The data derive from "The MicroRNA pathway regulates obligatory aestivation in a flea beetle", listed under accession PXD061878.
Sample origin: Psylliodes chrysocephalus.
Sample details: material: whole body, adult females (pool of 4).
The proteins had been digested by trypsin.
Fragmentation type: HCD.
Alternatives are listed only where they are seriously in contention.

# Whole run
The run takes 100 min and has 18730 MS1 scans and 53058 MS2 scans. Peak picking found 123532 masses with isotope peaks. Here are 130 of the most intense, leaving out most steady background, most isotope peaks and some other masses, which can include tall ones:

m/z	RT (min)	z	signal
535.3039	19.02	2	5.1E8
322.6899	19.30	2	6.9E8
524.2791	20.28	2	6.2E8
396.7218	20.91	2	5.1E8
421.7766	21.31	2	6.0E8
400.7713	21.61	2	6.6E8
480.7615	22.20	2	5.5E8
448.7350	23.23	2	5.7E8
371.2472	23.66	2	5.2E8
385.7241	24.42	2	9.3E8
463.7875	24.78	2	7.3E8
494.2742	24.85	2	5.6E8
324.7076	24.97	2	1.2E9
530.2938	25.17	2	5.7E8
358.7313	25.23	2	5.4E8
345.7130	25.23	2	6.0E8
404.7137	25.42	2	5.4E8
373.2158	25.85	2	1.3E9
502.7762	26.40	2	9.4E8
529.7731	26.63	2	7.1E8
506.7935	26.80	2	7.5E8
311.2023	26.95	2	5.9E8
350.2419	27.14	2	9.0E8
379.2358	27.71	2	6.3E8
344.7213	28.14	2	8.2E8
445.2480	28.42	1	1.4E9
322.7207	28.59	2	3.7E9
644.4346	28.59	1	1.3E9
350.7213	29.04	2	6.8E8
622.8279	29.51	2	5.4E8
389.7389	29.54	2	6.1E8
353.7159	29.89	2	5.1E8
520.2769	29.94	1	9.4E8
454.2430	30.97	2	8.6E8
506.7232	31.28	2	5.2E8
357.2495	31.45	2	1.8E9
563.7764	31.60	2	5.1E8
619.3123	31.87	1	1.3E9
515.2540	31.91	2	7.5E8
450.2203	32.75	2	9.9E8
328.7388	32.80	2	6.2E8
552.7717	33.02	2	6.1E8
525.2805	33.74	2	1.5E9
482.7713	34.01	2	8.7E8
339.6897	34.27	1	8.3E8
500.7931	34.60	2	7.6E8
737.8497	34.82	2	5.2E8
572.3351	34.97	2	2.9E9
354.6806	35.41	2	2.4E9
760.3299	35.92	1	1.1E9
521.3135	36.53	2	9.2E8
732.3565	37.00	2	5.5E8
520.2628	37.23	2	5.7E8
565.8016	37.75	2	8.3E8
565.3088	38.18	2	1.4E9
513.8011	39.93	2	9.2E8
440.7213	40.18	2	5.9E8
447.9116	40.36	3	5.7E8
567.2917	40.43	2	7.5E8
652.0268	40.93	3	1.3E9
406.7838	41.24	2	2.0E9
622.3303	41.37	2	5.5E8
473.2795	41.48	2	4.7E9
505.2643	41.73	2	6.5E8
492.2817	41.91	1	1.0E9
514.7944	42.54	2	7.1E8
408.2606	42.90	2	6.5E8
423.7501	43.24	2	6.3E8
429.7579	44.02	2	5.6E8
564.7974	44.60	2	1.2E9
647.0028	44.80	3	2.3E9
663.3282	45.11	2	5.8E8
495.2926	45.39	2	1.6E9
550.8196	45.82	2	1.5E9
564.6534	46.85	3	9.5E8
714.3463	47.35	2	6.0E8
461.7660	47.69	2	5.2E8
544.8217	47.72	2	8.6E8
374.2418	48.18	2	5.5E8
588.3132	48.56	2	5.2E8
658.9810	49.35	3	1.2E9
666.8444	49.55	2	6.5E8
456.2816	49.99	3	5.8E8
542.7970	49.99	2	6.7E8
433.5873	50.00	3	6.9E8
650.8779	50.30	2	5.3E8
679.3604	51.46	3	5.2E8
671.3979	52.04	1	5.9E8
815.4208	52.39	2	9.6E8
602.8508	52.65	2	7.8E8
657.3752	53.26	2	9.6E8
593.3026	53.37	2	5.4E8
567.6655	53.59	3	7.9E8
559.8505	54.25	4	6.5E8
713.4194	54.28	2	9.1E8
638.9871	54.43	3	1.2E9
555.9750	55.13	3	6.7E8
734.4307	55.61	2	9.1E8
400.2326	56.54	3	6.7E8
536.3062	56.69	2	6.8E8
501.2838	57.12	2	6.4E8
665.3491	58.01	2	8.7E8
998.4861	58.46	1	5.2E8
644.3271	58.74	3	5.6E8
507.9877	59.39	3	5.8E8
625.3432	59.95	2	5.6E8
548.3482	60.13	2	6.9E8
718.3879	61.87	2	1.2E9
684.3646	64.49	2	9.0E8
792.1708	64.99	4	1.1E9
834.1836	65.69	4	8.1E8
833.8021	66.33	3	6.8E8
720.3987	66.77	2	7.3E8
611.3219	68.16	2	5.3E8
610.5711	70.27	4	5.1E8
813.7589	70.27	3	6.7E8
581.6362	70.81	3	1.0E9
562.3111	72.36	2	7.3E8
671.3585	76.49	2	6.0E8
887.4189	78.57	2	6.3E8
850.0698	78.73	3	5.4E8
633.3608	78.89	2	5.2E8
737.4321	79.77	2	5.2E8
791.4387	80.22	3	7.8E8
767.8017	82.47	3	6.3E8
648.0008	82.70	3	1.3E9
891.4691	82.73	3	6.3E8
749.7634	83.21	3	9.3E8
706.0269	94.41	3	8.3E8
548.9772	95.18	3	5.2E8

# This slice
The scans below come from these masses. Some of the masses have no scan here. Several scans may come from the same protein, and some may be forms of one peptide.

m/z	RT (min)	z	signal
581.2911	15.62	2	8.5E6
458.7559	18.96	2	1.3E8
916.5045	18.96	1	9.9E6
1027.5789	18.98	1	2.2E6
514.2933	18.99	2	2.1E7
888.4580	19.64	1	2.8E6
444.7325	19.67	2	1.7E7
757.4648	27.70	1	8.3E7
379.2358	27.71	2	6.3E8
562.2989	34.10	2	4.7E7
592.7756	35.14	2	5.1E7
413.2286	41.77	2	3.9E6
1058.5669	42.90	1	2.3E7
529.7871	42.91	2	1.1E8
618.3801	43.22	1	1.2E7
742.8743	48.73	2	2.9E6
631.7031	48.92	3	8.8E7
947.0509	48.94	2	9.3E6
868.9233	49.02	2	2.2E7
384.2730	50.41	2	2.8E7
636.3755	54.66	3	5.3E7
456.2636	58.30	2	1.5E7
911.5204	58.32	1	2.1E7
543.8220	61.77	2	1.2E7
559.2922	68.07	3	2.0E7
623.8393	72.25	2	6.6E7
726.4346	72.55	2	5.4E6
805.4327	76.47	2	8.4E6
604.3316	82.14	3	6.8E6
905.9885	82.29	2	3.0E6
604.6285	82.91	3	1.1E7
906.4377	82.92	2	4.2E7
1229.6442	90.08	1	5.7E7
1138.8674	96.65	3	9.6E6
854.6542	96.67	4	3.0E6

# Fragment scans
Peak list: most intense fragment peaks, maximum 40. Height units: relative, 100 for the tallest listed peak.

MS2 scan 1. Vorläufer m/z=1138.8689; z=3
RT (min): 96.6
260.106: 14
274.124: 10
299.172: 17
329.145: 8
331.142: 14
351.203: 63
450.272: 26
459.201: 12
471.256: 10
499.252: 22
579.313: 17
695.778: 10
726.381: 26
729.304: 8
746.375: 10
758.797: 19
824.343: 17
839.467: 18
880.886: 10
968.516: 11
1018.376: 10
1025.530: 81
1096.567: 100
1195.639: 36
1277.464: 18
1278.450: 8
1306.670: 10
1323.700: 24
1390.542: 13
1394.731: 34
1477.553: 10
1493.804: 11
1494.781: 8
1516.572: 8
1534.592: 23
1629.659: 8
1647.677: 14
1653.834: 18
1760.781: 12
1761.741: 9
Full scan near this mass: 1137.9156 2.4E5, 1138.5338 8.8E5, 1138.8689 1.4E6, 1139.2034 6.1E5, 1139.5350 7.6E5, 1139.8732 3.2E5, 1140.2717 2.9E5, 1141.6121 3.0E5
Interpreted peaks: 260.106 -> C[Carbamidomethyl]V internal; 274.124 -> LC[Carbamidomethyl] internal; 299.172 -> VAQ internal; 329.145 -> b4; 331.142 -> C[Carbamidomethyl]VA internal; 351.203 -> y3; 450.272 -> y4; 459.201 -> C[Carbamidomethyl]VAQ internal; 471.256 -> a6; 499.252 -> b6; 579.313 -> y5; 726.381 -> y6; 729.304 -> b8; 839.467 -> y7; 968.516 -> y8; 1018.376 -> b10; 1025.530 -> y9; 1096.567 -> y10; 1195.639 -> y11; 1277.464 -> b13; 1306.670 -> y12-NH3; 1323.700 -> y12; 1390.542 -> b14; 1394.731 -> y13; 1493.804 -> y14; 1534.592 -> b16; 1629.659 -> b17-H2O; 1647.677 -> b17; 1653.834 -> y15
Sequence: AAADGIDDC[Carbamidomethyl]EGSDLSGLLC[Carbamidomethyl]VAQVAGELFEVFGK isolated at M+1 - 0.99

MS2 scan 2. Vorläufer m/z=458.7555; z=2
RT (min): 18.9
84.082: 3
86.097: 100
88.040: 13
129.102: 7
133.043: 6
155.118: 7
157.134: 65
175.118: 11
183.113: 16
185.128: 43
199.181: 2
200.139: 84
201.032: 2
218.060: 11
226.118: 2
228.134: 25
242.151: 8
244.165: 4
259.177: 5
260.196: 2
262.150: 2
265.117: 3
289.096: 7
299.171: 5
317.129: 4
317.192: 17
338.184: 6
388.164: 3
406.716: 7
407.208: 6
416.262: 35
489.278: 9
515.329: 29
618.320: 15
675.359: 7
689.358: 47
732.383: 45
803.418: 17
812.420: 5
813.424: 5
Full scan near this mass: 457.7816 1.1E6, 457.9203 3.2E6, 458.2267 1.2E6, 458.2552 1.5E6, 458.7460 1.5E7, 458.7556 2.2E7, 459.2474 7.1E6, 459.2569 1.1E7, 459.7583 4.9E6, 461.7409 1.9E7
Interpreted peaks: 86.097 -> immonium L/I; 133.043 -> immonium C(cam); 157.134 -> a2; 175.118 -> y1; 185.128 -> b2; 218.060 -> GC[Carbamidomethyl] internal; 242.151 -> b3; 289.096 -> AGC[Carbamidomethyl] internal; 317.129 -> GC[Carbamidomethyl]V internal; 317.192 -> y3; 338.184 -> y6²⁺; 388.164 -> AGC[Carbamidomethyl]V internal; 416.262 -> y4; 515.329 -> y5; 675.359 -> y6; 732.383 -> y7; 803.418 -> y8
Sequence: LAGC[Carbamidomethyl]VVAAR - 0.99
Further peaks fit a co-eluting peptide: NLAENISR [z=2] - 228.134 -> b2; 262.150 -> y2; 299.171 -> b3; 489.278 -> y4; 618.320 -> y5; 689.358 -> y6

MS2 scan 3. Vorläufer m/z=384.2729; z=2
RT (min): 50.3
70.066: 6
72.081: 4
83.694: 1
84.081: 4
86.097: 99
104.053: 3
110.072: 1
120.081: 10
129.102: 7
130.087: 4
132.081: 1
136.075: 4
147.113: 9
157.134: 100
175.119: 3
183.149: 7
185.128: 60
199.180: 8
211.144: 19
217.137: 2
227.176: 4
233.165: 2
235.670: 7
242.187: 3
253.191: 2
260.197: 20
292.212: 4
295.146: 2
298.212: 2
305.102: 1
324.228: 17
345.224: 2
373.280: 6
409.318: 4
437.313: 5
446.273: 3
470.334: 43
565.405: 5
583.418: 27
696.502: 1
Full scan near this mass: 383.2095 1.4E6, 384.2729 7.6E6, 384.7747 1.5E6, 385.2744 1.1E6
Interpreted peaks: 70.066 -> immonium P; 84.081 -> immonium K-NH3; 86.097 -> immonium L/I; 129.102 -> y1-H2O; 130.087 -> y1-NH3; 147.113 -> y1; 157.134 -> a2; 183.149 -> LP-CO internal; 185.128 -> b2; 199.180 -> LL-CO internal; 211.144 -> LP internal; 227.176 -> LL internal; 235.670 -> y4²⁺; 242.187 -> y2-H2O; 260.197 -> y2; 292.212 -> y5²⁺; 298.212 -> b3; 324.228 -> LLP internal; 373.280 -> y3; 437.313 -> LLPL internal; 470.334 -> y4; 583.418 -> y5; 696.502 -> y6
Sequence: ALLPLLK - 0.95

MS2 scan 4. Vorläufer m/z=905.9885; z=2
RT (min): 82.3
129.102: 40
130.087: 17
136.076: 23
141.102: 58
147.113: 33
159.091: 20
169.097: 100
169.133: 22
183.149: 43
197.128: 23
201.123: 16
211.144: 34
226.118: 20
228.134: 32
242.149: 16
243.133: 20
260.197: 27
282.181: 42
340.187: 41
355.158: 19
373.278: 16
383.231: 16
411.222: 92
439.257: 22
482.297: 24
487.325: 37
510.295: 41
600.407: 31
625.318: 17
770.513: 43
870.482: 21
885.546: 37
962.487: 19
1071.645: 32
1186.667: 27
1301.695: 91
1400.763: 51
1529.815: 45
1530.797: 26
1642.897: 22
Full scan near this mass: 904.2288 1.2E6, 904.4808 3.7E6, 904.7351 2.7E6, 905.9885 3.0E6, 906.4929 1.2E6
Interpreted peaks: 129.102 -> y1-H2O; 130.087 -> y1-NH3; 141.102 -> a2; 147.113 -> y1; 169.097 -> b2; 183.149 -> PI-CO internal; 211.144 -> PI internal; 228.134 -> IN internal; 243.133 -> IE internal; 260.197 -> y2; 282.181 -> b3; 340.187 -> PIE internal; 373.278 -> y3; 383.231 -> a4; 411.222 -> b4; 439.257 -> PIEV internal; 482.297 -> a5; 487.325 -> y4; 510.295 -> b5; 600.407 -> y5; 625.318 -> b6; 770.513 -> y7; 870.482 -> y16²⁺; 885.546 -> y8; 1071.645 -> y10; 1186.667 -> y11; 1301.695 -> y12; 1400.763 -> y13; 1529.815 -> y14; 1642.897 -> y15
Sequence: APIEVDDSVDGIINLLK - 0.90

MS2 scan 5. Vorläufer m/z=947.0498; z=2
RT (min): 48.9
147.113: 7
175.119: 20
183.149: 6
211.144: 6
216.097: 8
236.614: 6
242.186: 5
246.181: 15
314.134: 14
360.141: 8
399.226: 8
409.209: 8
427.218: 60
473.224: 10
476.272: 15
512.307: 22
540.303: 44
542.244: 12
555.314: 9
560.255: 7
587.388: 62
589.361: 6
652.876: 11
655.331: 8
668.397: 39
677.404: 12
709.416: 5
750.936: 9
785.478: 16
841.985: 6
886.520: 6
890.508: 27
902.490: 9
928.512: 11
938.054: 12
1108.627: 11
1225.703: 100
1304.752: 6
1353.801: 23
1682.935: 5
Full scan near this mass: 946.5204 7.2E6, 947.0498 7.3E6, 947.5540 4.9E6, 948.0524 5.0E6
Interpreted peaks: 147.113 -> y1; 183.149 -> a2; 211.144 -> b2; 242.186 -> IK internal; 246.181 -> y2; 314.134 -> PSE internal; 399.226 -> a4; 409.209 -> b4-H2O; 427.218 -> b4; 476.272 -> y4; 512.307 -> a5; 540.303 -> b5; 555.314 -> PSEIK internal; 589.361 -> y5; 652.876 -> b12²⁺; 668.397 -> b6; 677.404 -> y12²⁺; 709.416 -> b13²⁺; 750.936 -> b14-H2O²⁺; 785.478 -> y7; 841.985 -> y15²⁺; 886.520 -> y8; 890.508 -> y16²⁺; 938.054 -> prec-H2O²⁺; 1108.627 -> b10; 1225.703 -> y11; 1304.752 -> b12; 1353.801 -> y12
Sequence: IPSEIKPELTPVITEVK - 0.99

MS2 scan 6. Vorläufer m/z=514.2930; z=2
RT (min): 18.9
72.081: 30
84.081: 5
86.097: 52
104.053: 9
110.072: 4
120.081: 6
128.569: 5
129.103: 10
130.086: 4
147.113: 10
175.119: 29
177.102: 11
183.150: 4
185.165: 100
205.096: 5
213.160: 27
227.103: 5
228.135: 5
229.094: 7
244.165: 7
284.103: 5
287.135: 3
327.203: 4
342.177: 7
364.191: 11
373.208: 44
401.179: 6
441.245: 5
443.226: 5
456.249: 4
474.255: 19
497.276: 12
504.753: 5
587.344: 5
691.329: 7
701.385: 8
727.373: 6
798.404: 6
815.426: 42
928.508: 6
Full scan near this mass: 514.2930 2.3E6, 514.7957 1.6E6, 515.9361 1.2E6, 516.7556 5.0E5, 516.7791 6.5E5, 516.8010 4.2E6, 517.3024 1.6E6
Interpreted peaks: 72.081 -> immonium V; 84.081 -> immonium K-NH3; 86.097 -> immonium L/I; 129.103 -> y1-H2O; 130.086 -> y1-NH3; 147.113 -> y1; 185.165 -> a2; 213.160 -> b2; 227.103 -> PE internal; 228.135 -> IN internal; 229.094 -> NN internal; 327.203 -> b3; 342.177 -> INN internal; 373.208 -> y3; 441.245 -> b4; 443.226 -> NNIT internal; 456.249 -> y4-H2O; 474.255 -> y4; 587.344 -> y5; 701.385 -> y6; 798.404 -> y7-NH3; 815.426 -> y7; 928.508 -> y8
Sequence: VINNITPEK - 0.99

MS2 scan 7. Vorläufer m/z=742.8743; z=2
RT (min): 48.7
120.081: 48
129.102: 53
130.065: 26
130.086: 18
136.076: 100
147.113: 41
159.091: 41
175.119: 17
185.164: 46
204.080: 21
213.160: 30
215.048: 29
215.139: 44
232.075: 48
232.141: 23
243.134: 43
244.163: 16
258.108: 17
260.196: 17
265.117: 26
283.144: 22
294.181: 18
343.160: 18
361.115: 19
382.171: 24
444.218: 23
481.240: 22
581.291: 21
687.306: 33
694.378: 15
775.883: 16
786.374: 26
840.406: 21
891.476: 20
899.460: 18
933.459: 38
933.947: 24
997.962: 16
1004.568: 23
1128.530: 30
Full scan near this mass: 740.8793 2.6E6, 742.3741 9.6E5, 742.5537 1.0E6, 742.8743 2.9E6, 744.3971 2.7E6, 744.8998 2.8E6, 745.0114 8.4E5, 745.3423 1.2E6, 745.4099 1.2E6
Interpreted peaks: 175.119 -> y1; 215.139 -> a2; 232.141 -> y2; 243.134 -> b2; 343.160 -> IND internal; 444.218 -> y4; 687.306 -> y6; 786.374 -> y7; 899.460 -> y8; 1128.530 -> y10
Sequence: ELINDLVNEPDGR isolated at M+1 - 0.99

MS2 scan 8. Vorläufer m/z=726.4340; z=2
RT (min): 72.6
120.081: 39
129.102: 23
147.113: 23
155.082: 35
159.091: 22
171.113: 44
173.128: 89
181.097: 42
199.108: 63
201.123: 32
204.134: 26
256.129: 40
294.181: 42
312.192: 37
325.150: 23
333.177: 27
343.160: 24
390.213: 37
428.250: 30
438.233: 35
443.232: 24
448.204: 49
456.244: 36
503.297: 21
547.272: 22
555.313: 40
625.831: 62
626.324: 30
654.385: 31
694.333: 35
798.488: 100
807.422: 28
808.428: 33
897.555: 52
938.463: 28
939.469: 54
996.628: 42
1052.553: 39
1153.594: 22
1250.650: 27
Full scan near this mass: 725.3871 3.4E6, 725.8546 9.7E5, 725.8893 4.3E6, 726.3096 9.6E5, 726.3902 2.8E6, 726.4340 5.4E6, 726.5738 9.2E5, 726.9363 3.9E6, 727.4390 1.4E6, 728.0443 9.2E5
Interpreted peaks: 129.102 -> y1-H2O; 147.113 -> y1; 155.082 -> b2; 159.091 -> immonium W; 204.134 -> y2; 256.129 -> b3; 325.150 -> b4-H2O; 343.160 -> b4; 390.213 -> y3; 428.250 -> a5; 438.233 -> b5-H2O; 456.244 -> b5; 503.297 -> y4; 555.313 -> b6; 654.385 -> b7; 798.488 -> y7; 897.555 -> y8; 996.628 -> y9
Sequence: PGTSLVVPVVLWGK - 0.99

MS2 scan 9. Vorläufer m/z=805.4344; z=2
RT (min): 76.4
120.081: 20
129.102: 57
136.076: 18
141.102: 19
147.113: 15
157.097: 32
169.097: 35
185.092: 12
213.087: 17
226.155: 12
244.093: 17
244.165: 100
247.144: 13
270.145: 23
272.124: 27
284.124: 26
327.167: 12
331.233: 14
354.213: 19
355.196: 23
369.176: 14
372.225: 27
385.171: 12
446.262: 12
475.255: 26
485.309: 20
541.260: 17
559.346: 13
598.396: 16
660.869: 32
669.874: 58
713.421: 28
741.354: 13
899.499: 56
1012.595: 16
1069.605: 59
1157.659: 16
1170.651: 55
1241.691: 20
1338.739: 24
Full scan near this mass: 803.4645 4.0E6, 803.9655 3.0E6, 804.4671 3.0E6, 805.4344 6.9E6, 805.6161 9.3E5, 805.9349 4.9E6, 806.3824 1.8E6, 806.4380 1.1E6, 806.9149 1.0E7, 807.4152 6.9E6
Interpreted peaks: 129.102 -> a2; 141.102 -> PA-CO internal; 147.113 -> y1; 157.097 -> b2; 169.097 -> PA internal; 185.092 -> DP-CO internal; 213.087 -> DP internal; 226.155 -> y2-H2O; 244.165 -> y2; 270.145 -> PAT internal; 272.124 -> b3; 284.124 -> DPA internal; 327.167 -> PATG internal; 354.213 -> y3-H2O; 355.196 -> y3-NH3; 369.176 -> b4; 372.225 -> y3; 385.171 -> DPAT internal; 485.309 -> y4; 541.260 -> b6; 598.396 -> y5; 660.869 -> y12-H2O²⁺; 669.874 -> y12²⁺; 713.421 -> y6; 899.499 -> y7; 1069.605 -> y9; 1170.651 -> y10; 1241.691 -> y11; 1338.739 -> y12
Sequence: GVDPATGLWDIIQPK - 0.99

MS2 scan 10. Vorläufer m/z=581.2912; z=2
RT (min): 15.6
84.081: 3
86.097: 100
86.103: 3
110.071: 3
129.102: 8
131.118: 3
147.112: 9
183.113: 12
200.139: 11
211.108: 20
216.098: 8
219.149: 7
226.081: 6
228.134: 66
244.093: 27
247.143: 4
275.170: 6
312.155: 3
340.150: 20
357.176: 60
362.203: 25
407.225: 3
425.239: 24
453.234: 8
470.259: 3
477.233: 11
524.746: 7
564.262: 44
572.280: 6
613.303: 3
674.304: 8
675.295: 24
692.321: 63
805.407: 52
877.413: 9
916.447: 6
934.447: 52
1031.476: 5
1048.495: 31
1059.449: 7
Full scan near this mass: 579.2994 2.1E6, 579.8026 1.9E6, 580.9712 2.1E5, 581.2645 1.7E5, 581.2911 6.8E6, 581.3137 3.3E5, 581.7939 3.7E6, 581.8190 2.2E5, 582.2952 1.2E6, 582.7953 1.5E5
Interpreted peaks: 84.081 -> immonium K-NH3; 86.097 -> immonium L/I; 129.102 -> y1-H2O; 147.112 -> y1; 200.139 -> a2; 211.108 -> b2-NH3; 216.098 -> QS internal; 226.081 -> NE-H2O internal; 228.134 -> b2; 244.093 -> NE internal; 275.170 -> y3; 340.150 -> b3-NH3; 357.176 -> b3; 362.203 -> y4; 453.234 -> b4-NH3; 470.259 -> b4; 477.233 -> y5; 524.746 -> y10²⁺; 564.262 -> y6; 572.280 -> prec-H2O²⁺; 674.304 -> y7-H2O; 675.295 -> y7-NH3; 692.321 -> y7; 805.407 -> y8; 916.447 -> y9-H2O; 934.447 -> y9; 1031.476 -> y10-NH3; 1048.495 -> y10
Sequence: INELQSDSGAK - 0.99

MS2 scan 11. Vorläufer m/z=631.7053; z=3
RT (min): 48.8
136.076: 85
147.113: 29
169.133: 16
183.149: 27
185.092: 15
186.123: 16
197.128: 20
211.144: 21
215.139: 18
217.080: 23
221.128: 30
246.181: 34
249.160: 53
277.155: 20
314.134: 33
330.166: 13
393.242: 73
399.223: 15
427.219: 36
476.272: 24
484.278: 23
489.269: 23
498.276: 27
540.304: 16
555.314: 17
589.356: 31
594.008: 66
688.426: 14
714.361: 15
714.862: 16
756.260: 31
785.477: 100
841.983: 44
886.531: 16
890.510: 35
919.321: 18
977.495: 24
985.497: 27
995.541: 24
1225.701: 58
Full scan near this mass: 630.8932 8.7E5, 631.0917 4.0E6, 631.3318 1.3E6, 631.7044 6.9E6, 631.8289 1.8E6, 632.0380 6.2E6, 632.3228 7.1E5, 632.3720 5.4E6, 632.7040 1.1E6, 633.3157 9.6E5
The same neutral mass as scan 5, at another charge and at about the same time. Recurring here: scan 5's y2, y4, y5, y7, y8, y11, y15²⁺ and y16²⁺.
Interpreted peaks: 147.113 -> y1; 169.133 -> PV-CO internal; 183.149 -> a2; 185.092 -> PS internal; 197.128 -> PV internal; 211.144 -> b2; 215.139 -> LT internal; 217.080 -> SE internal; 246.181 -> y2; 314.134 -> PSE internal; 330.166 -> SEI internal; 393.242 -> y7²⁺; 399.223 -> a4; 427.219 -> b4; 476.272 -> y4; 540.304 -> b5; 555.314 -> PSEIK internal; 589.356 -> y5; 594.008 -> y16³⁺; 688.426 -> y6; 785.477 -> y7; 841.983 -> y15²⁺; 886.531 -> y8; 890.510 -> y16²⁺; 1225.701 -> y11
Sequence: IPSEIKPELTPVITEVK - 0.99

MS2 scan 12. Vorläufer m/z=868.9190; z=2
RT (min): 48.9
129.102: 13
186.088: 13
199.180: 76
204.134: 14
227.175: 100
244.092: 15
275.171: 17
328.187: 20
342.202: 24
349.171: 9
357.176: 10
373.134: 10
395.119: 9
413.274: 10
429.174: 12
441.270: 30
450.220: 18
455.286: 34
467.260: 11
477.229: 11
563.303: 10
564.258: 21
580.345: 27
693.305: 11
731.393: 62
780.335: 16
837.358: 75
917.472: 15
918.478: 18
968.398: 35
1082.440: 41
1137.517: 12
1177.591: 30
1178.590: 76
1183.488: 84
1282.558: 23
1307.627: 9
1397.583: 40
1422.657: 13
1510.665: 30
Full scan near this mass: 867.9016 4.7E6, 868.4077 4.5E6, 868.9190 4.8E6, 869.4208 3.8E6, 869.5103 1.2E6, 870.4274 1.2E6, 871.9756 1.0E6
Interpreted peaks: 129.102 -> y1-H2O; 199.180 -> a2; 204.134 -> y2; 227.175 -> b2; 244.092 -> DAG internal; 275.171 -> y3; 328.187 -> LDV internal; 342.202 -> LLD internal; 441.270 -> LLDV internal; 455.286 -> b4; 477.229 -> y5; 564.258 -> y6; 693.305 -> y7; 780.335 -> y8; 837.358 -> y9; 968.398 -> y10; 1082.440 -> y11; 1183.488 -> y12; 1282.558 -> y13; 1397.583 -> y14; 1510.665 -> y15
Sequence: ILLDVTNMGSESSDAGK - 0.99
Further peaks fit a co-eluting peptide: ANQDEPYWPALTSDK [z=2] - 186.088 -> b2; 349.171 -> y3; 429.174 -> b4; 450.220 -> y4; 563.303 -> y5; 731.393 -> y7; 917.472 -> y8; 1177.591 -> y10

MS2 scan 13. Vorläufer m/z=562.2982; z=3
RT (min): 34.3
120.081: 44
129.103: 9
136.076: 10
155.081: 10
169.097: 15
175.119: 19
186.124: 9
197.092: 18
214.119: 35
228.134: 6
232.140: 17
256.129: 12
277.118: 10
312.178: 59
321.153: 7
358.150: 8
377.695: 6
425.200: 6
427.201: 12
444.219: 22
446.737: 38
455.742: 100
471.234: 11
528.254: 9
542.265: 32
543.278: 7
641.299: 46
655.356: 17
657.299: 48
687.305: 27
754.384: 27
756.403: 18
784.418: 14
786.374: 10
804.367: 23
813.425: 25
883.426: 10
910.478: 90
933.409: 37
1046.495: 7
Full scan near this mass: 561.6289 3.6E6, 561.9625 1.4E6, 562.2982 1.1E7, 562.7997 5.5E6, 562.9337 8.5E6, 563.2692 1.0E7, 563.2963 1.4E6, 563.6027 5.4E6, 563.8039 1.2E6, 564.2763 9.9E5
Interpreted peaks: 175.119 -> y1; 232.140 -> y2; 444.219 -> y4; 687.305 -> y6; 784.418 -> b7; 786.374 -> y7
Sequence: AKELINDLVNEPDGR isolated at M+2 - 0.90

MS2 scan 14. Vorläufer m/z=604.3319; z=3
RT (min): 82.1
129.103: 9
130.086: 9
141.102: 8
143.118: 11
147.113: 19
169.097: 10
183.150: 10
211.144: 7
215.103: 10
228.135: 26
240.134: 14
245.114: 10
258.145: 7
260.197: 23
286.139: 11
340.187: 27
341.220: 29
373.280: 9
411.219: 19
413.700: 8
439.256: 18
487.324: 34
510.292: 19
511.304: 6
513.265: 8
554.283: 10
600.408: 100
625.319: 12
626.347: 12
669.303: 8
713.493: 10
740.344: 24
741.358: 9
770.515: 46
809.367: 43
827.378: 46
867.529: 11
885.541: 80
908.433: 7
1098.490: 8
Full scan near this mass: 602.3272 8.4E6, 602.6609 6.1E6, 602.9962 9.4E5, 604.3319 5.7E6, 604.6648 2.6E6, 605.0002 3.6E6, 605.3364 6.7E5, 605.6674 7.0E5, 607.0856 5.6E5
The same neutral mass as scan 4, at another charge and at about the same time. Recurring here: scan 4's b6, y1, y2, y3, y4, y5, y7 and y8.
Interpreted peaks: 129.103 -> y1-H2O; 130.086 -> y1-NH3; 141.102 -> a2; 147.113 -> y1; 169.097 -> b2; 183.150 -> PI-CO internal; 211.144 -> PI internal; 215.103 -> VD internal; 228.135 -> IN internal; 260.197 -> y2; 286.139 -> DGI internal; 340.187 -> PIE internal; 341.220 -> IIN internal; 373.280 -> y3; 411.219 -> b4; 439.256 -> PIEV internal; 487.324 -> y4; 510.292 -> b5; 554.283 -> PIEVD internal; 600.408 -> y5; 625.319 -> b6; 713.493 -> y6; 740.344 -> b7; 770.515 -> y7; 809.367 -> b8-H2O; 827.378 -> b8; 867.529 -> y8-H2O; 885.541 -> y8; 908.433 -> b9-H2O; 1098.490 -> b11
Sequence: APIEVDDSVDGIINLLK - 0.98

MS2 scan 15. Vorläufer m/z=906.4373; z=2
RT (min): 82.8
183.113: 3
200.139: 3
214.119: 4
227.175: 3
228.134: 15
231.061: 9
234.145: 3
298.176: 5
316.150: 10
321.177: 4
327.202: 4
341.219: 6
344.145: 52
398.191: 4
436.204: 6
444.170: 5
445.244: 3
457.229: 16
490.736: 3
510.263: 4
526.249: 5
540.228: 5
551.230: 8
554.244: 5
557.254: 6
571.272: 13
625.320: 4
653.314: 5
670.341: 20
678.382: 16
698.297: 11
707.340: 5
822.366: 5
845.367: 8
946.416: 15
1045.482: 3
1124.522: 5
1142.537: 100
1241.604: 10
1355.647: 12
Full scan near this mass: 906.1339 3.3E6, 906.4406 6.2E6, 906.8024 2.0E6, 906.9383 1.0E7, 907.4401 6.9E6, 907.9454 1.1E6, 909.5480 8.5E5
Interpreted peaks: 200.139 -> LN-CO internal; 214.119 -> NV internal; 227.175 -> IL internal; 228.134 -> LN internal; 231.061 -> b2; 234.145 -> y2; 298.176 -> PVT internal; 316.150 -> a3; 321.177 -> y3; 327.202 -> LNV internal; 341.219 -> ILN internal; 344.145 -> b3; 436.204 -> y4; 445.244 -> PVTF internal; 457.229 -> b4; 551.230 -> y5; 554.244 -> b5-NH3; 571.272 -> b5; 653.314 -> b6-NH3; 670.341 -> b6; 698.297 -> y6; 707.340 -> PVTFFD internal; 845.367 -> y7; 946.416 -> y8; 1045.482 -> y9; 1124.522 -> y10-H2O; 1142.537 -> y10; 1241.604 -> y11; 1355.647 -> y12
Sequence: DDILNVPVTFFDDSSK - 0.99

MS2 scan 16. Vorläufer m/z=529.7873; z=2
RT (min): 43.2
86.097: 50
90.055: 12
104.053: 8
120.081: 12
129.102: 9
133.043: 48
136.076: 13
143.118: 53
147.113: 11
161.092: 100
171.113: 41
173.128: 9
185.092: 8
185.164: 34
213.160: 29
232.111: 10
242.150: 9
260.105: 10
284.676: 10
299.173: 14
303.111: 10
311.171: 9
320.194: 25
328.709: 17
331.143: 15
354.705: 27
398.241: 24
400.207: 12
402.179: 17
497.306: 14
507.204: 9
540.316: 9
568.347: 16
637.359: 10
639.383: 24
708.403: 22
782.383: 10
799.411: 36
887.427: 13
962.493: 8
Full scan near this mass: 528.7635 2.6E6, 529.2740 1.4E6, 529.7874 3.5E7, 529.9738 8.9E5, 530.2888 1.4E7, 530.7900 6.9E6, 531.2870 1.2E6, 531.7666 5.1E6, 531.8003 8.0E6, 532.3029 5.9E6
Interpreted peaks: 86.097 -> immonium L/I; 90.055 -> y1; 133.043 -> immonium C(cam); 143.118 -> LG-CO internal; 161.092 -> y2; 171.113 -> LG internal; 185.164 -> a2; 213.160 -> b2; 232.111 -> C[Carbamidomethyl]V-CO internal; 242.150 -> y3-H2O; 260.105 -> C[Carbamidomethyl]V internal; 299.173 -> LGQ internal; 303.111 -> AAC[Carbamidomethyl] internal; 331.143 -> AC[Carbamidomethyl]V internal; 398.241 -> b4; 402.179 -> y4-H2O; 497.306 -> b5; 568.347 -> b6; 639.383 -> b7; 782.383 -> b8-NH3; 799.411 -> b8
Sequence: VLGQVAAC[Carbamidomethyl]VAA - 0.99

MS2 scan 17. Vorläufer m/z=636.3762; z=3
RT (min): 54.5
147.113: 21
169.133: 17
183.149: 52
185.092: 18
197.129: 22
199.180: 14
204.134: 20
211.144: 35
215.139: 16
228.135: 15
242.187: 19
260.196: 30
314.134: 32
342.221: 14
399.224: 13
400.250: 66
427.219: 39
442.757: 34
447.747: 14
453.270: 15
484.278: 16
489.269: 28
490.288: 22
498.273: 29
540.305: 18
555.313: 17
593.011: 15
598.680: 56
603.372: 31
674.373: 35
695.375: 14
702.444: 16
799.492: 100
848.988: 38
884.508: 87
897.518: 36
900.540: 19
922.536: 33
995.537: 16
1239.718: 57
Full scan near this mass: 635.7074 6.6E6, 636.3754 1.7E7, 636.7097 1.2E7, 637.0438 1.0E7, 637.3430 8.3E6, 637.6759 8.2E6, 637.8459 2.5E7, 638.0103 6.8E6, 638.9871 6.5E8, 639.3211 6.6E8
Interpreted peaks: 147.113 -> y1; 169.133 -> PV-CO internal; 183.149 -> a2; 185.092 -> PS internal; 197.129 -> PV internal; 211.144 -> b2; 215.139 -> LT internal; 242.187 -> IK internal; 314.134 -> PSE internal; 399.224 -> a4; 400.250 -> y7²⁺; 427.219 -> b4; 447.747 -> b8²⁺; 490.288 -> y4; 540.305 -> b5; 555.313 -> PSEIK internal; 598.680 -> y16³⁺; 603.372 -> y5; 702.444 -> y6; 799.492 -> y7; 848.988 -> y15²⁺; 897.518 -> y16²⁺; 900.540 -> y8; 1239.718 -> y11
Sequence: IPSEIKPELTPVITE[Methyl]VK - 0.40

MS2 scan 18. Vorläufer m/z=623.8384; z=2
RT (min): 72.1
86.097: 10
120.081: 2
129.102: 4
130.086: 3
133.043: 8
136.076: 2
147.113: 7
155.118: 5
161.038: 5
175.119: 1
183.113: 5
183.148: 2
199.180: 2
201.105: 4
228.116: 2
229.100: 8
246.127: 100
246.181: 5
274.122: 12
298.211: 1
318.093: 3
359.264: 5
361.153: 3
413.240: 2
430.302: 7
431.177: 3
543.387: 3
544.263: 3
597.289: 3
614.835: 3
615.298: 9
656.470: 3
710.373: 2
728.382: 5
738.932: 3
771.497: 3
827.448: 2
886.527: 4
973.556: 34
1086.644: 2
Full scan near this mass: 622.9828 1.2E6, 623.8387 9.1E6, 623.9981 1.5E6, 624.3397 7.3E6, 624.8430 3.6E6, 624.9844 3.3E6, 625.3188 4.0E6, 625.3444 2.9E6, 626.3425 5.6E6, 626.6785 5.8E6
Interpreted peaks: 86.097 -> immonium L/I; 129.102 -> y1-H2O; 130.086 -> y1-NH3; 133.043 -> a1; 147.113 -> y1; 246.127 -> a2; 246.181 -> y2; 274.122 -> b2; 298.211 -> LLA internal; 318.093 -> SDD internal; 359.264 -> y3; 361.153 -> b3; 413.240 -> DLLA internal; 430.302 -> y4; 431.177 -> ISDD internal; 543.387 -> y5; 614.835 -> prec-H2O²⁺; 656.470 -> y6; 771.497 -> y7; 886.527 -> y8; 973.556 -> y9; 1086.644 -> y10
Sequence: C[Carbamidomethyl]ISDDLLALVK - 0.99

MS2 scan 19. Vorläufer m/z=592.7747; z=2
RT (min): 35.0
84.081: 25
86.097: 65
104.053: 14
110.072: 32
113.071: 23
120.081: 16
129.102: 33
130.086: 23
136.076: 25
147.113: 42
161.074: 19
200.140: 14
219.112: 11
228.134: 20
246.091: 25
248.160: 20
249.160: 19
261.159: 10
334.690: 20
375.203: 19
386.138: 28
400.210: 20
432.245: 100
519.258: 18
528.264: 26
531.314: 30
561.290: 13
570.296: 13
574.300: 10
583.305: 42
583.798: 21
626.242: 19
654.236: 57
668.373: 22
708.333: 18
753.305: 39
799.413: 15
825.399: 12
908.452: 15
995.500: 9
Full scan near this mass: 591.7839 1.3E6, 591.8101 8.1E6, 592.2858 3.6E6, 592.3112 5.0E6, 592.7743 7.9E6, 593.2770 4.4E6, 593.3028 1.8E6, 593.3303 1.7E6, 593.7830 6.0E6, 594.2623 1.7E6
Interpreted peaks: 84.081 -> immonium K-NH3; 86.097 -> immonium L/I; 104.053 -> immonium M; 110.072 -> immonium H; 129.102 -> y1-H2O; 130.086 -> y1-NH3; 147.113 -> y1; 248.160 -> y2; 334.690 -> y6²⁺; 386.138 -> b3; 400.210 -> y7²⁺; 432.245 -> y4; 531.314 -> y5; 626.242 -> a5; 654.236 -> b5; 668.373 -> y6; 753.305 -> b6; 799.413 -> y7
Sequence: C[Pyro-carbamidomethyl]EIMHVPSTK - 0.70

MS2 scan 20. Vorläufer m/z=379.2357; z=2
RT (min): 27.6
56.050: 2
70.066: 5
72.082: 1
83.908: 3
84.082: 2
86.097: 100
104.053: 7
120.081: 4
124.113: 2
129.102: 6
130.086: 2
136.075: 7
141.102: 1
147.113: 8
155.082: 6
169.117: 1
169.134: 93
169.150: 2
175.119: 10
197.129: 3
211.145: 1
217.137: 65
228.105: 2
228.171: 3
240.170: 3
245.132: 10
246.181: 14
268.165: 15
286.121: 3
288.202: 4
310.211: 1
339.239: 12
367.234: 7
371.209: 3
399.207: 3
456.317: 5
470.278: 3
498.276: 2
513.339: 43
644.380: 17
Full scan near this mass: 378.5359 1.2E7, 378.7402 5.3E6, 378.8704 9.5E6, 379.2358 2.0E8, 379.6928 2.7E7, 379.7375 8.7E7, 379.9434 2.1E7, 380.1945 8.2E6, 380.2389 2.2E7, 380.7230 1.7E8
Interpreted peaks: 70.066 -> immonium P; 72.082 -> immonium V; 84.082 -> immonium K-NH3; 86.097 -> immonium L/I; 104.053 -> immonium M; 129.102 -> y1-H2O; 130.086 -> y1-NH3; 147.113 -> y1; 155.082 -> GP internal; 211.145 -> PL internal; 217.137 -> a2; 228.171 -> y2-H2O; 245.132 -> b2; 246.181 -> y2; 268.165 -> GPL internal; 286.121 -> MGP internal; 310.211 -> PLV internal; 367.234 -> GPLV internal; 371.209 -> a4; 399.207 -> b4; 456.317 -> y4; 513.339 -> y5; 644.380 -> y6
Sequence: LMGPLVK - 0.99

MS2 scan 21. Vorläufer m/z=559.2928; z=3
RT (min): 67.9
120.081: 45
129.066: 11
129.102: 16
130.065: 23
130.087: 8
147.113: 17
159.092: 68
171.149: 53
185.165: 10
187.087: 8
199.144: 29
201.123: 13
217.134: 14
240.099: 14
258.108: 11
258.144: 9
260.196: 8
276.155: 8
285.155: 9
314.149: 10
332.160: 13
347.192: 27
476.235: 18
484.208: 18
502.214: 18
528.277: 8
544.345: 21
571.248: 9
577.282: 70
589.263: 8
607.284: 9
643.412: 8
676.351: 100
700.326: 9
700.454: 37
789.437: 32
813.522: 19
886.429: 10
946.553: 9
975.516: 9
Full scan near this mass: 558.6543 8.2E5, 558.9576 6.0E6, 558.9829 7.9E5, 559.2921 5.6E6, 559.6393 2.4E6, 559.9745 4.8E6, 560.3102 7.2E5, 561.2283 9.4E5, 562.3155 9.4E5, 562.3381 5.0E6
Interpreted peaks: 129.102 -> y1-H2O; 130.087 -> y1-NH3; 147.113 -> y1; 159.092 -> immonium W; 171.149 -> a2; 199.144 -> b2; 201.123 -> SL internal; 258.144 -> y2-H2O; 276.155 -> y2; 347.192 -> y3; 476.235 -> y4; 577.282 -> y5; 676.351 -> y6; 789.437 -> y7; 886.429 -> b8; 975.516 -> y8
Sequence: VVEGSLDWLVTEAEK isolated at M+1 - 0.99

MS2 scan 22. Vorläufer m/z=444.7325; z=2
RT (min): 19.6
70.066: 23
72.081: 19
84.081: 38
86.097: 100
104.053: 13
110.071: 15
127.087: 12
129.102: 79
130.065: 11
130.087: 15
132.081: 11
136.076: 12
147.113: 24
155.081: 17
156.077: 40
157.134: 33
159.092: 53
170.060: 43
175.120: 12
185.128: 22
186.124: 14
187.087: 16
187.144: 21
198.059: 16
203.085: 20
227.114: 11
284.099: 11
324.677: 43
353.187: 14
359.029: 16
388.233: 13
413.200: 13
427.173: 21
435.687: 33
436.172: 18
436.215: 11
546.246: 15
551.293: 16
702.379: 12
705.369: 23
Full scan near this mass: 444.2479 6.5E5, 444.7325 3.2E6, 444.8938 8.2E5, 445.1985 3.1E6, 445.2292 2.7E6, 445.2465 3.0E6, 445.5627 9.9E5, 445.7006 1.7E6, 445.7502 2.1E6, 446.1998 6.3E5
Interpreted peaks: 72.081 -> immonium V; 84.081 -> immonium K-NH3; 129.102 -> y1-H2O; 130.087 -> y1-NH3; 147.113 -> y1; 159.092 -> immonium W; 284.099 -> b2-NH3; 436.215 -> prec-NH3²⁺; 702.379 -> y6
Sequence: WNDVQVK - 0.90

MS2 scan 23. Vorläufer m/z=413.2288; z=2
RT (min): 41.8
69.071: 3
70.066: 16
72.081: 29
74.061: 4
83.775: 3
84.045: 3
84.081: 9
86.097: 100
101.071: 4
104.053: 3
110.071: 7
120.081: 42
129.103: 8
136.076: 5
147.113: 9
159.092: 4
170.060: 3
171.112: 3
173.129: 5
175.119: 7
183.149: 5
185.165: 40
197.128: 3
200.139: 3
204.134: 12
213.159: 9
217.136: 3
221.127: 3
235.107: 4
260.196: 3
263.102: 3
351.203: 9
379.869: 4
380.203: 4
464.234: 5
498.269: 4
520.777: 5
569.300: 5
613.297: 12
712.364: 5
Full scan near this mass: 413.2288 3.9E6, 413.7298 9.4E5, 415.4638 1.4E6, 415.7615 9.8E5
Interpreted peaks: 72.081 -> immonium V; 84.081 -> immonium K-NH3; 86.097 -> immonium L/I; 120.081 -> immonium F; 129.103 -> y1-H2O; 147.113 -> y1; 185.165 -> a2; 204.134 -> y2; 213.159 -> b2; 235.107 -> DF-CO internal; 263.102 -> DF internal; 351.203 -> y3; 498.269 -> y4; 613.297 -> y5; 712.364 -> y6
Sequence: IVDFFGK - 0.99

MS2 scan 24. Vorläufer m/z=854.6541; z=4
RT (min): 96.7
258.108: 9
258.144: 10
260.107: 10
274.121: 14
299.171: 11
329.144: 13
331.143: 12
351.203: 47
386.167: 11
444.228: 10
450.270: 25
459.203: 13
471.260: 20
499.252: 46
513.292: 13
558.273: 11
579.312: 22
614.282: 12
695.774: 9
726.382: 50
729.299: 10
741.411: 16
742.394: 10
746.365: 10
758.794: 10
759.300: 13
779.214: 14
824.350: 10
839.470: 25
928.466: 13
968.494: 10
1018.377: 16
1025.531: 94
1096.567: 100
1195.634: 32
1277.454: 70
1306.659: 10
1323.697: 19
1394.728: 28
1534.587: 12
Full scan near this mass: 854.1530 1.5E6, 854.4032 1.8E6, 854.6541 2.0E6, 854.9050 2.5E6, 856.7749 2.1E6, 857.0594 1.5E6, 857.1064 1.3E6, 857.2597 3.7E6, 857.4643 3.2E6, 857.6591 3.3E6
Interpreted peaks: 258.108 -> AAD internal; 258.144 -> LSG internal; 260.107 -> C[Carbamidomethyl]V internal; 274.121 -> LC[Carbamidomethyl] internal; 299.171 -> VAQ internal; 329.144 -> b4; 331.143 -> C[Carbamidomethyl]VA internal; 351.203 -> y3; 386.167 -> b5; 444.228 -> GLLC[Carbamidomethyl] internal; 450.270 -> y4; 459.203 -> C[Carbamidomethyl]VAQ internal; 499.252 -> b6; 579.312 -> y5; 614.282 -> b7; 726.382 -> y6; 729.299 -> b8; 839.470 -> y7; 968.494 -> y8; 1018.377 -> b10; 1025.531 -> y9; 1096.567 -> y10; 1195.634 -> y11; 1277.454 -> b13; 1306.659 -> y12-NH3; 1323.697 -> y12; 1394.728 -> y13; 1534.587 -> b16
Sequence: AAADGIDDC[Carbamidomethyl]EGSDLSGLLC[Carbamidomethyl]VAQVAGELFEVFGK isolated at M+2 - 0.99

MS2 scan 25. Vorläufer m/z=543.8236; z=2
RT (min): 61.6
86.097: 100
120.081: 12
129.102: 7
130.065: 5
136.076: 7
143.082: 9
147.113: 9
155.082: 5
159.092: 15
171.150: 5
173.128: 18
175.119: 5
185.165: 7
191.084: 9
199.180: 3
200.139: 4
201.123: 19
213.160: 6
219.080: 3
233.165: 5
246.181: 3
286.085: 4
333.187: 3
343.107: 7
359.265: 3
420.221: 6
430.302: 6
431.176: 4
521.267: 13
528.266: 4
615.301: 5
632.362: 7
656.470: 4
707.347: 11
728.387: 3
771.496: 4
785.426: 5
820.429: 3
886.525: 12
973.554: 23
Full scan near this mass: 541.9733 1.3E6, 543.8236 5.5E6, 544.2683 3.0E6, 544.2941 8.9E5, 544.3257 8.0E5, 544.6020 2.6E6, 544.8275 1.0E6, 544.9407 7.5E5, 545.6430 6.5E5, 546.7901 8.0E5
Compared with scan 18, the neutral mass is about 160.03 Da lighter. Recurring here: scan 18's y1, y2, y3, y4, y6, y7, y8 and y9. Moved by the same mass: that scan's b3 to 201.123 (b2 here).
Interpreted peaks: 86.097 -> immonium L/I; 129.102 -> y1-H2O; 147.113 -> y1; 173.128 -> a2; 185.165 -> LV-CO internal; 201.123 -> b2; 213.160 -> LV internal; 246.181 -> y2; 359.265 -> y3; 430.302 -> y4; 431.176 -> b4; 656.470 -> y6; 728.387 -> b7; 771.496 -> y7; 886.525 -> y8; 973.554 -> y9
Sequence: ISDDLLALVK - 0.99

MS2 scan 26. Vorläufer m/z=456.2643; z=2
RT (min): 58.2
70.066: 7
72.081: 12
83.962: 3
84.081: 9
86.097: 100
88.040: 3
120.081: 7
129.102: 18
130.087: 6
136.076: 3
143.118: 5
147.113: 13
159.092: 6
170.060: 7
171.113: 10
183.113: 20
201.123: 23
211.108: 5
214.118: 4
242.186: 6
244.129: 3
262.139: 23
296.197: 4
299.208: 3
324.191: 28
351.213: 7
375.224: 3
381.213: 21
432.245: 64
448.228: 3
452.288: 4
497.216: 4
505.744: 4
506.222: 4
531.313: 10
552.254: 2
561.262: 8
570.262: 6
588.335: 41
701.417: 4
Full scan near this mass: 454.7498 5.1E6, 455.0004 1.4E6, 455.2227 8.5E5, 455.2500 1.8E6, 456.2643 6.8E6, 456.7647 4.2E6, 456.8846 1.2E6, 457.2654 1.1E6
Interpreted peaks: 72.081 -> immonium V; 84.081 -> immonium K-NH3; 86.097 -> immonium L/I; 88.040 -> immonium D; 129.102 -> y1-H2O; 130.087 -> y1-NH3; 143.118 -> LG-CO internal; 147.113 -> y1; 171.113 -> LG internal; 183.113 -> a2; 211.108 -> b2; 214.118 -> GVG internal; 244.129 -> y2-H2O; 262.139 -> y2; 296.197 -> a3; 324.191 -> b3; 351.213 -> y7²⁺; 375.224 -> y3; 381.213 -> b4; 432.245 -> y4; 531.313 -> y5; 588.335 -> y6; 701.417 -> y7
Sequence: [Gln->pyro-Glu]-QVLGVGLDK - 0.99

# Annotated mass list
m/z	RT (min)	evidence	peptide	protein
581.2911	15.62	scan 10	INELQSDSGAK	K Homology domain-containing protein (A0A9P0G6X1)
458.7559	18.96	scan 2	LAGC[Carbamidomethyl]VVAAR	Uncharacterized protein (A0A9P0CL25)
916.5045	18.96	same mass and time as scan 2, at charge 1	LAGC[Carbamidomethyl]VVAAR	Uncharacterized protein (A0A9P0CL25)
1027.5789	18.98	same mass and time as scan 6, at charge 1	VINNITPEK	Uncharacterized protein (A0A9P0CL25)
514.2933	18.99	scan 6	VINNITPEK	Uncharacterized protein (A0A9P0CL25)
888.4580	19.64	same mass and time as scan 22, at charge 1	WNDVQVK	Uncharacterized protein (A0A9P0CL25)
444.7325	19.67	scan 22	WNDVQVK	Uncharacterized protein (A0A9P0CL25)
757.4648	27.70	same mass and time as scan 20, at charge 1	LMGPLVK	Uncharacterized protein (A0A9P0CL25)
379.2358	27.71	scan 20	LMGPLVK	Uncharacterized protein (A0A9P0CL25)
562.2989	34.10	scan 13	AKELINDLVNEPDGR isolated at M+2	K Homology domain-containing protein (A0A9P0G6X1)
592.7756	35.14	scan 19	C[Pyro-carbamidomethyl]EIMHVPSTK (uncertain)	K Homology domain-containing protein (A0A9P0G6X1), if the peptide is right
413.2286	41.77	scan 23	IVDFFGK	WD repeat-containing protein 7 (A0A9P0GC98)
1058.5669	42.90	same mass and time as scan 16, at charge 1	VLGQVAAC[Carbamidomethyl]VAA	Uncharacterized protein (A0A9P0CL25)
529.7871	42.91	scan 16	VLGQVAAC[Carbamidomethyl]VAA	Uncharacterized protein (A0A9P0CL25)
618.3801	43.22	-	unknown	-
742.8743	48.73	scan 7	ELINDLVNEPDGR isolated at M+1	K Homology domain-containing protein (A0A9P0G6X1)
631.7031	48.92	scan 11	IPSEIKPELTPVITEVK	Uncharacterized protein (A0A9P0CL25)
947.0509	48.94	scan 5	IPSEIKPELTPVITEVK	Uncharacterized protein (A0A9P0CL25)
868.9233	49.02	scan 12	ILLDVTNMGSESSDAGK	Uncharacterized protein (A0A9P0CL25)
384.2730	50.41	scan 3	ALLPLLK	C-factor (A0A9P0CYM2)
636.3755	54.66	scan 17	IPSEIKPELTPVITE[Methyl]VK (only a guess)	Uncharacterized protein (A0A9P0CL25), if the peptide is right
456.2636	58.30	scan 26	[Gln->pyro-Glu]-QVLGVGLDK	Uncharacterized protein (A0A9P0CL25)
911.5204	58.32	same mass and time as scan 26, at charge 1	[Gln->pyro-Glu]-QVLGVGLDK	Uncharacterized protein (A0A9P0CL25)
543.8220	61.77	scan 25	ISDDLLALVK	Uncharacterized protein (A0A9P0CL25)
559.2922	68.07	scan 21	VVEGSLDWLVTEAEK isolated at M+1	Uncharacterized protein (A0A9P0CL25)
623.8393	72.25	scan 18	C[Carbamidomethyl]ISDDLLALVK	Uncharacterized protein (A0A9P0CL25)
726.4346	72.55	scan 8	PGTSLVVPVVLWGK	WD repeat-containing protein 7 (A0A9P0GC98)
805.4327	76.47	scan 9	GVDPATGLWDIIQPK	Tetraspanin (A0A9P0DEV9)
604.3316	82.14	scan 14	APIEVDDSVDGIINLLK	C-factor (A0A9P0CYM2)
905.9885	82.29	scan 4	APIEVDDSVDGIINLLK	C-factor (A0A9P0CYM2)
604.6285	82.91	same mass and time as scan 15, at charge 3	DDILNVPVTFFDDSSK	Uncharacterized protein (A0A9P0CL25)
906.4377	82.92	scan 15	DDILNVPVTFFDDSSK	Uncharacterized protein (A0A9P0CL25)
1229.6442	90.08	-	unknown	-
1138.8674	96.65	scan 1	AAADGIDDC[Carbamidomethyl]EGSDLSGLLC[Carbamidomethyl]VAQVAGELFEVFGK isolated at M+1	Uncharacterized protein (A0A9P0CL25)
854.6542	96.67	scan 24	AAADGIDDC[Carbamidomethyl]EGSDLSGLLC[Carbamidomethyl]VAQVAGELFEVFGK isolated at M+2	Uncharacterized protein (A0A9P0CL25)

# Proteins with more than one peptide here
- Scans 1, 2, 5, 6, 11, 12, 15, 16, 18, 20, 21, 22, 24, 25 and 26: 13 peptides of Uncharacterized protein (PSYICH_LOCUS3200, A0A9P0CL25). These scans cover residues 45-75, 82-107, 109-151, 162-211 and 235-245 of its 245 residues. Scan 17 may belong here too.
- Scans 3, 4 and 14: 2 peptides of C-factor (PSYICH_LOCUS8435, A0A9P0CYM2). These scans cover residues 124-130 and 211-227 of its 247 residues.
- Scans 7, 10 and 13: 3 peptides of K Homology domain-containing protein (PSYICH_LOCUS1067, A0A9P0G6X1). These scans cover residues 66-76 and 102-116 of its 117 residues. Scan 19 may belong here too.
- Scans 8 and 23: 2 peptides of WD repeat-containing protein 7 (PSYICH_LOCUS11457, A0A9P0GC98). These scans cover residues 2-15 and 749-755 of its 1484 residues.